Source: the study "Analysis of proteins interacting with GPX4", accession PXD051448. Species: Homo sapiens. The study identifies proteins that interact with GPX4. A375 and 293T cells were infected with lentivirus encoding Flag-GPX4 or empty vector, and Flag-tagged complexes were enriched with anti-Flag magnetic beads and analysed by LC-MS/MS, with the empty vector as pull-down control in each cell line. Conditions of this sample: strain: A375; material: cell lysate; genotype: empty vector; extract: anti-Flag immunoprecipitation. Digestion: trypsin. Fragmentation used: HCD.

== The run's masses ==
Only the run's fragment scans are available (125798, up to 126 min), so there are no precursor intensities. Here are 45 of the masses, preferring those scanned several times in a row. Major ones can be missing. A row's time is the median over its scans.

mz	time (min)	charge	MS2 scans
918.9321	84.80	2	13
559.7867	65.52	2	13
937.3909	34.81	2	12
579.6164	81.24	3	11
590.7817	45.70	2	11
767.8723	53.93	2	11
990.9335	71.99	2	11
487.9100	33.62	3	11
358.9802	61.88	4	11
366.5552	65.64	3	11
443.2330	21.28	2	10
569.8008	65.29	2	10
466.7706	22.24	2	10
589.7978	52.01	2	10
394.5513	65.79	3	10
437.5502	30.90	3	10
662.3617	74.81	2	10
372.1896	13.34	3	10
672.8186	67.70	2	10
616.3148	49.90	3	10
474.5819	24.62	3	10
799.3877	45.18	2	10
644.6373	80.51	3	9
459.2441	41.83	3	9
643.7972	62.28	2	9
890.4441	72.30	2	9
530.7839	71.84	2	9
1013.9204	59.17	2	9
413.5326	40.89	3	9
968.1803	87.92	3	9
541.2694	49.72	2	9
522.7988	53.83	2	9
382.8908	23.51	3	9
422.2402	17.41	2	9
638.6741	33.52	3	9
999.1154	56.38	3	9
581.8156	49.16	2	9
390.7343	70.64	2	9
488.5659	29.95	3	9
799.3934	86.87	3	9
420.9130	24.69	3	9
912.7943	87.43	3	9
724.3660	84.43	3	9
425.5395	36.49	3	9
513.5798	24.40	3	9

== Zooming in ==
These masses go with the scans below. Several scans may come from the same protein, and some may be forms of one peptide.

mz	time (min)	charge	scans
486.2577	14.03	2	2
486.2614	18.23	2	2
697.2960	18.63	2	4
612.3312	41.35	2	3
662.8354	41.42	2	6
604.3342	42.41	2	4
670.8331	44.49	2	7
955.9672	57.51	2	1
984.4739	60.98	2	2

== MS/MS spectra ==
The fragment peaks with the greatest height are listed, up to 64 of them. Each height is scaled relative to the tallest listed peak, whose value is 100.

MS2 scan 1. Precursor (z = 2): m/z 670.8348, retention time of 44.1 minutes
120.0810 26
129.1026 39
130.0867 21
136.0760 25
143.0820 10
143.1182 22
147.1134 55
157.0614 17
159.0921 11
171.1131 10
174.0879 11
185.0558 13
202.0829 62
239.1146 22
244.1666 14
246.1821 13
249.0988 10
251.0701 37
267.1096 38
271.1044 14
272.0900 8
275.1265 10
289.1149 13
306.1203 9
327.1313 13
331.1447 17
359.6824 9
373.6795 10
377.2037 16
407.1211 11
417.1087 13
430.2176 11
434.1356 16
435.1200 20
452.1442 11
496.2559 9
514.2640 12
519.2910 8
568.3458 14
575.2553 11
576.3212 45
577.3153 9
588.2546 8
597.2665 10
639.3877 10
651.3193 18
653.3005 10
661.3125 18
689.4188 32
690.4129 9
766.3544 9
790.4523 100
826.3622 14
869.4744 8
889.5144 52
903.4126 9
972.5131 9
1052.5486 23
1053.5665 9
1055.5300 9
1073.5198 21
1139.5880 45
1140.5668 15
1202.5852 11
Proposed sequence: SNSM(diox)VTLGC(cam)LVK, 90%
Assigned peaks: y1-H2O+ at 129.1026 | y1-NH3+ at 130.0867 | internal LG-CO at 143.1182 | y1+ at 147.1134 | internal LG at 171.1131 | a2+ at 174.0879 | b2-NH3+ at 185.0558 | b2+ at 202.0829 | y2+ at 246.1821 | internal SM(diox) at 251.0701 | b3-H2O+ at 271.1044 | b3-NH3+ at 272.0900 | b3+ at 289.1149 | internal LGC(cam) at 331.1447 | b4-H2O+ at 434.1356 | b4-NH3+ at 435.1200 | b4+ at 452.1442 | y4+ at 519.2910 | y5+ at 576.3212 | y7+ at 790.4523 | y8+ at 889.5144 | y9+ at 1052.5486 | y10+ at 1139.5880

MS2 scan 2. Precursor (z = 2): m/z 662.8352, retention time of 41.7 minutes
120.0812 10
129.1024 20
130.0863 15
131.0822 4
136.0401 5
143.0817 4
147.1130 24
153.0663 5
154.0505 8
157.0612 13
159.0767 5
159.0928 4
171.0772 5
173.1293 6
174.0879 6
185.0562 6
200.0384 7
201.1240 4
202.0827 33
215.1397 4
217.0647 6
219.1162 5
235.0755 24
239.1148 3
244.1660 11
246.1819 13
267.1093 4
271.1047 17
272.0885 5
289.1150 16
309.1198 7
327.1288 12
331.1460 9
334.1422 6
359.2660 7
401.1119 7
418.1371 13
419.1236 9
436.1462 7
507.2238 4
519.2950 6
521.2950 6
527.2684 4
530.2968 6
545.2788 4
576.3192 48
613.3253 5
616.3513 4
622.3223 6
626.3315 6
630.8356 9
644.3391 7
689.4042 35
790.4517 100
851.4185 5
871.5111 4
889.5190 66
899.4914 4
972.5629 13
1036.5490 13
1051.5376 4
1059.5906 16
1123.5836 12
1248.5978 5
Relative to scan 1, this peptide measures about 16.00 Da lighter. Recurring here: scan 1's b2+, b3+, y1+, y2+, y4+, y5+, y7+ and y8+. Moved by the same mass: scan 1's b4+ to 436.1462, y9+ to 1036.5490, y10+ to 1123.5836.
Proposed sequence: SNSM(ox)VTLGC(cam)LVK, 99%
Assigned peaks: y1-H2O+ at 129.1024 | y1-NH3+ at 130.0863 | y1+ at 147.1130 | internal VT-CO at 173.1293 | a2+ at 174.0879 | b2-NH3+ at 185.0562 | internal VT at 201.1240 | b2+ at 202.0827 | internal TL at 215.1397 | internal SM(ox)-H2O at 217.0647 | internal SM(ox) at 235.0755 | y2+ at 246.1819 | b3-H2O+ at 271.1047 | b3-NH3+ at 272.0885 | b3+ at 289.1150 | internal LGC(cam) at 331.1460 | internal SM(ox)V at 334.1422 | y3+ at 359.2660 | b4-H2O+ at 418.1371 | b4-NH3+ at 419.1236 | b4+ at 436.1462 | y4+ at 519.2950 | y5+ at 576.3192 | precursor-CH4SO++ at 630.8356 | y6+ at 689.4042 | y7+ at 790.4517 | y8-H2O+ at 871.5111 | y8+ at 889.5190 | y9-CH4SO+ at 972.5629 | y9+ at 1036.5490 | y10-CH4SO+ at 1059.5906 | y10+ at 1123.5836

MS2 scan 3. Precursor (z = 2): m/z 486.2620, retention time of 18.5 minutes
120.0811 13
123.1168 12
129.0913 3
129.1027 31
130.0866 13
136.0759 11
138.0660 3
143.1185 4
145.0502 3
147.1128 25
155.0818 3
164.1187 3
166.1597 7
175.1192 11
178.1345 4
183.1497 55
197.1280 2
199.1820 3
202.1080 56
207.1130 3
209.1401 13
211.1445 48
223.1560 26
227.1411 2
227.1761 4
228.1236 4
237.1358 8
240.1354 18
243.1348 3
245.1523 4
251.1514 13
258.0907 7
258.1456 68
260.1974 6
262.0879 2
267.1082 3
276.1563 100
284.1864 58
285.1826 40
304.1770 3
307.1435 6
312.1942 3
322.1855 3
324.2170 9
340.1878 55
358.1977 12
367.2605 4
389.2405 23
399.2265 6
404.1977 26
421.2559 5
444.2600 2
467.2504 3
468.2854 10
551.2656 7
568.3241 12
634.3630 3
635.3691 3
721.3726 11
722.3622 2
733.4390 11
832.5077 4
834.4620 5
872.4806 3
Proposed sequence: HIAVFPC(cam)K, 99%
Protein: Eukaryotic translation initiation factor 5B (EIF5B, O60841)
Assigned peaks: imm F at 120.0811 | y1-H2O+ at 129.1027 | y1-NH3+ at 130.0866 | y1+ at 147.1128 | a2+ at 223.1560 | b2+ at 251.1514 | b3-H2O+ at 304.1770 | y2+ at 307.1435 | b3+ at 322.1855 | y3+ at 404.1977 | b4+ at 421.2559 | y4+ at 551.2656 | b5+ at 568.3241 | y6+ at 721.3726 | y7+ at 834.4620

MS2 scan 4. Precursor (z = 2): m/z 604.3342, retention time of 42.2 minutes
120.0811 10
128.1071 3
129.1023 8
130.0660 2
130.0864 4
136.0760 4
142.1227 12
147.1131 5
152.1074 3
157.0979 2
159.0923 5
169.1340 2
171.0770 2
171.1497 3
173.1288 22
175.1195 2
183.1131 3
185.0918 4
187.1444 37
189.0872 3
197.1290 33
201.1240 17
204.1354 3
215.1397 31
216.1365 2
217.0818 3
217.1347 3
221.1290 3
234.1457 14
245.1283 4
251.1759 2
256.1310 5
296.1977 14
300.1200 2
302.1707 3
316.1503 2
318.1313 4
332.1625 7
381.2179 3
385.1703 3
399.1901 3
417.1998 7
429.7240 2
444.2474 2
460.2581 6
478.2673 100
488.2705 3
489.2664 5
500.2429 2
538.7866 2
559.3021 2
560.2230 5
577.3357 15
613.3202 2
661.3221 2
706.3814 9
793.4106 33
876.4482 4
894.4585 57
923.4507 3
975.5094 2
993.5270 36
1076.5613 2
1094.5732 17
Proposed sequence: ITVTSEVPFSK, 99%
Protein: Large ribosomal subunit protein eL22 (RPL22, P35268)
Assigned peaks: imm F at 120.0811 | y1-H2O+ at 129.1023 | y1-NH3+ at 130.0864 | y1+ at 147.1131 | internal TS-H2O at 171.0770 | internal TV-CO at 173.1288 | internal TV-H2O at 183.1131 | a2+ at 187.1444 | internal TS at 189.0872 | b2-H2O+ at 197.1290 | internal TV at 201.1240 | b2+ at 215.1397 | y2-H2O+ at 216.1365 | internal SE at 217.0818 | internal PF-CO at 217.1347 | y2+ at 234.1457 | internal PF at 245.1283 | b3-H2O+ at 296.1977 | internal TSE-H2O at 300.1200 | internal TVT at 302.1707 | internal SEV at 316.1503 | internal TSE at 318.1313 | internal PFS at 332.1625 | y3+ at 381.2179 | internal VTSE at 417.1998 | y4-H2O+ at 460.2581 | y4+ at 478.2673 | y10-H2O++ at 538.7866 | y5+ at 577.3357 | b6-H2O+ at 613.3202 | y6+ at 706.3814 | y7+ at 793.4106 | y8-H2O+ at 876.4482 | y8+ at 894.4585 | y9-H2O+ at 975.5094 | y9+ at 993.5270 | y10-H2O+ at 1076.5613 | y10+ at 1094.5732

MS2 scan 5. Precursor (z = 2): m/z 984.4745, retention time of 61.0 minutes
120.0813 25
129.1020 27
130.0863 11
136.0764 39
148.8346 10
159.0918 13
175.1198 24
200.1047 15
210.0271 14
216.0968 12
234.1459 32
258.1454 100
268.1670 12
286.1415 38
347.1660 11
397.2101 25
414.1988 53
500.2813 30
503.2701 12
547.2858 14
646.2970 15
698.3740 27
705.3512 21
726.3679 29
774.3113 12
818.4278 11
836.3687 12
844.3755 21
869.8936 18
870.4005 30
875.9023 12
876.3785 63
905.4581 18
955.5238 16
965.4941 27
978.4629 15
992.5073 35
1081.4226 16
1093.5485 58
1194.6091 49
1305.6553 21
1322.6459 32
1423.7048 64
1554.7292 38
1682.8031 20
Proposed sequence: (cam)-DIQMTQTTSSLSASLGDR, 65%; or D(cam)IQMTQTTSSLSASLGDR, 5%
Assigned peaks under the best match: y1+ at 175.1198 | a2+ at 258.1454 | b2+ at 286.1415 | y3+ at 347.1660 | b3+ at 414.1988 | y5+ at 547.2858 | b5+ at 646.2970 | y7+ at 705.3512 | y8+ at 818.4278 | y9+ at 905.4581 | y10+ at 992.5073 | y11+ at 1093.5485 | y12+ at 1194.6091 | y13+ at 1322.6459 | y14+ at 1423.7048 | y15+ at 1554.7292 | y16+ at 1682.8031

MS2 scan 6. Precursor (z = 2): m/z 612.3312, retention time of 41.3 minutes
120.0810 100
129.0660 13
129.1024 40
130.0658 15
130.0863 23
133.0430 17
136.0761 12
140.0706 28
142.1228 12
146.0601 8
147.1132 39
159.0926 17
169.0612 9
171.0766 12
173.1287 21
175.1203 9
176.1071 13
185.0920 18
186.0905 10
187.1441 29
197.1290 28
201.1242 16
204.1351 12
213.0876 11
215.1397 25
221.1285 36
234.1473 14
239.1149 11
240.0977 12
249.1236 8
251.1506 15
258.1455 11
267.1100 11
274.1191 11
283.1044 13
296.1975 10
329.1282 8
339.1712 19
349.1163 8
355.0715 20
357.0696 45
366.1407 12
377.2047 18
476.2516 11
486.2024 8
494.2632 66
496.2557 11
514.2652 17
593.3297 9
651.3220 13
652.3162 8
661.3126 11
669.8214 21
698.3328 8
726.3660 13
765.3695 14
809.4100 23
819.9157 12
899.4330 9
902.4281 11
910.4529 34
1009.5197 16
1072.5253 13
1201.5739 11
Relative to scan 4, this peptide measures about 15.99 Da heavier. The peaks in common include that scan's b2+, y1+ and y2+. Moved by the same mass: that scan's y4+ to 494.2632, y5+ to 593.3297, y7+ to 809.4100, y8+ to 910.4529, y9+ to 1009.5197.
Proposed sequence: ITVTSEVP(ox)FSK, 75%
Protein: Large ribosomal subunit protein eL22 (RPL22, P35268), if the peptide is right
Assigned peaks: imm F at 120.0810 | y1-H2O+ at 129.1024 | y1-NH3+ at 130.0863 | y1+ at 147.1132 | a2+ at 187.1441 | b2-H2O+ at 197.1290 | b2+ at 215.1397 | y2+ at 234.1473 | b3-H2O+ at 296.1975 | y4-H2O+ at 476.2516 | y4+ at 494.2632 | y9-H2O++ at 496.2557 | y5+ at 593.3297 | y7+ at 809.4100 | y8+ at 910.4529 | y9+ at 1009.5197

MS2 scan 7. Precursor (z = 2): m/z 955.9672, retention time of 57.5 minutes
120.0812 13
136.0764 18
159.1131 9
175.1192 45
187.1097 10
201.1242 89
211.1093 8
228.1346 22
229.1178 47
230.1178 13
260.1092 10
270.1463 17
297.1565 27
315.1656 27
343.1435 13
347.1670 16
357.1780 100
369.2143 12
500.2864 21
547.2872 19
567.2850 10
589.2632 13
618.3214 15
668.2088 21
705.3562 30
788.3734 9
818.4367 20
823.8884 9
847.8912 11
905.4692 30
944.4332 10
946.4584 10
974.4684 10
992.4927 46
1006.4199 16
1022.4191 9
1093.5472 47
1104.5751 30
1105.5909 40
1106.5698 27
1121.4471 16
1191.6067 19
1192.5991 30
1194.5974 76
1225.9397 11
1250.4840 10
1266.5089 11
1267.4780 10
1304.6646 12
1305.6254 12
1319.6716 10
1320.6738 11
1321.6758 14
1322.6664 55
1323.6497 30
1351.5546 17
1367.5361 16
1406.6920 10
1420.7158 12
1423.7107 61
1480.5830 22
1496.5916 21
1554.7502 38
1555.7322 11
Proposed sequence: DIQMTQTTSSLSASLGDR, 99%
Assigned peaks: y1+ at 175.1192 | a2+ at 201.1242 | b2-H2O+ at 211.1093 | b2+ at 229.1178 | internal QM at 260.1092 | y3+ at 347.1670 | b3+ at 357.1780 | y5+ at 547.2872 | b5+ at 589.2632 | y6+ at 618.3214 | y7+ at 705.3562 | y8+ at 818.4367 | y9+ at 905.4692 | y10+ at 992.4927 | y11+ at 1093.5472 | y12+ at 1194.5974 | y13-H2O+ at 1304.6646 | y13-NH3+ at 1305.6254 | y13+ at 1322.6664 | y14-NH3+ at 1406.6920 | y14+ at 1423.7107 | y15+ at 1554.7502

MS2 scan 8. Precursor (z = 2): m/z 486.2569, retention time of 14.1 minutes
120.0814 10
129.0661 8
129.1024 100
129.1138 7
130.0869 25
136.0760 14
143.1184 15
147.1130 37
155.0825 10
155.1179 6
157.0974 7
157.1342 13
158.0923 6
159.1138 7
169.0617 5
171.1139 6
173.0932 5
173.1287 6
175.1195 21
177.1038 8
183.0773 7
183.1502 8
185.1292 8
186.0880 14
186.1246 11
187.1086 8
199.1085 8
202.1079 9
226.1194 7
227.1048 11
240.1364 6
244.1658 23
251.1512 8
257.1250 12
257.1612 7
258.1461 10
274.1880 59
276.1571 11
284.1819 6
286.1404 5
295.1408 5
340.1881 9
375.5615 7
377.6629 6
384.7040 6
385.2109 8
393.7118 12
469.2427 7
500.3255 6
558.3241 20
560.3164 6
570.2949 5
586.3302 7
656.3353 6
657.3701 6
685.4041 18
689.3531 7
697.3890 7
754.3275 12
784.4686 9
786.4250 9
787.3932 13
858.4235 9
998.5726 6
Proposed sequence: IAVH(ox)C(cam)TVR, 40%
Protein: Large ribosomal subunit protein uL5 (RPL11, P62913), if the peptide is right
Assigned peaks: imm R at 129.1138 | a2+ at 157.1342 | y1-NH3+ at 158.0923 | y1+ at 175.1195 | b2+ at 185.1292 | y2-NH3+ at 257.1612 | y2+ at 274.1880 | y6+ at 787.3932 | y7+ at 858.4235

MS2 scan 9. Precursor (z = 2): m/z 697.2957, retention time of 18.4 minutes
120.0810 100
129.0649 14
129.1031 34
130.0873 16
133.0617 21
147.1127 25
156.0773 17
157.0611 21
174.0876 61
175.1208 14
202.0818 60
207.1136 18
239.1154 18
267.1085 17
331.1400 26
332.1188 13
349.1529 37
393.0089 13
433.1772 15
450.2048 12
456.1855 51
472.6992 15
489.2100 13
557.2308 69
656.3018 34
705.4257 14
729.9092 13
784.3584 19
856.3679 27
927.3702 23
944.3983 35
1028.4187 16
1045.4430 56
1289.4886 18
Proposed sequence: NSFTC(cam)QVTHEGN, 99%
Assigned peaks: imm F at 120.0810 | y1+ at 133.0617 | a2+ at 174.0876 | b2+ at 202.0818 | internal TH at 239.1154 | internal HE at 267.1085 | b3-H2O+ at 331.1400 | b3-NH3+ at 332.1188 | b3+ at 349.1529 | b4-NH3+ at 433.1772 | b4+ at 450.2048 | y4+ at 456.1855 | y8++ at 472.6992 | y5+ at 557.2308 | y6+ at 656.3018 | y7+ at 784.3584 | y8-NH3+ at 927.3702 | y8+ at 944.3983 | y9-NH3+ at 1028.4187 | y9+ at 1045.4430

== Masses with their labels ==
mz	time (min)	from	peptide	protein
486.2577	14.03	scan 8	IAVH(ox)C(cam)TVR (only a guess)	RPL11, if the peptide is right
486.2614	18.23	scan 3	HIAVFPC(cam)K	EIF5B
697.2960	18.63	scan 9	NSFTC(cam)QVTHEGN	-
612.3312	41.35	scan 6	ITVTSEVP(ox)FSK (uncertain)	RPL22, if the peptide is right
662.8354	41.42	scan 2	SNSM(ox)VTLGC(cam)LVK	-
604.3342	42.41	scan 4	ITVTSEVPFSK	RPL22
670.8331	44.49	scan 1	SNSM(diox)VTLGC(cam)LVK	-
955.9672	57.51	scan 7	DIQMTQTTSSLSASLGDR	-
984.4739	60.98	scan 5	(cam)-DIQMTQTTSSLSASLGDR (uncertain)	-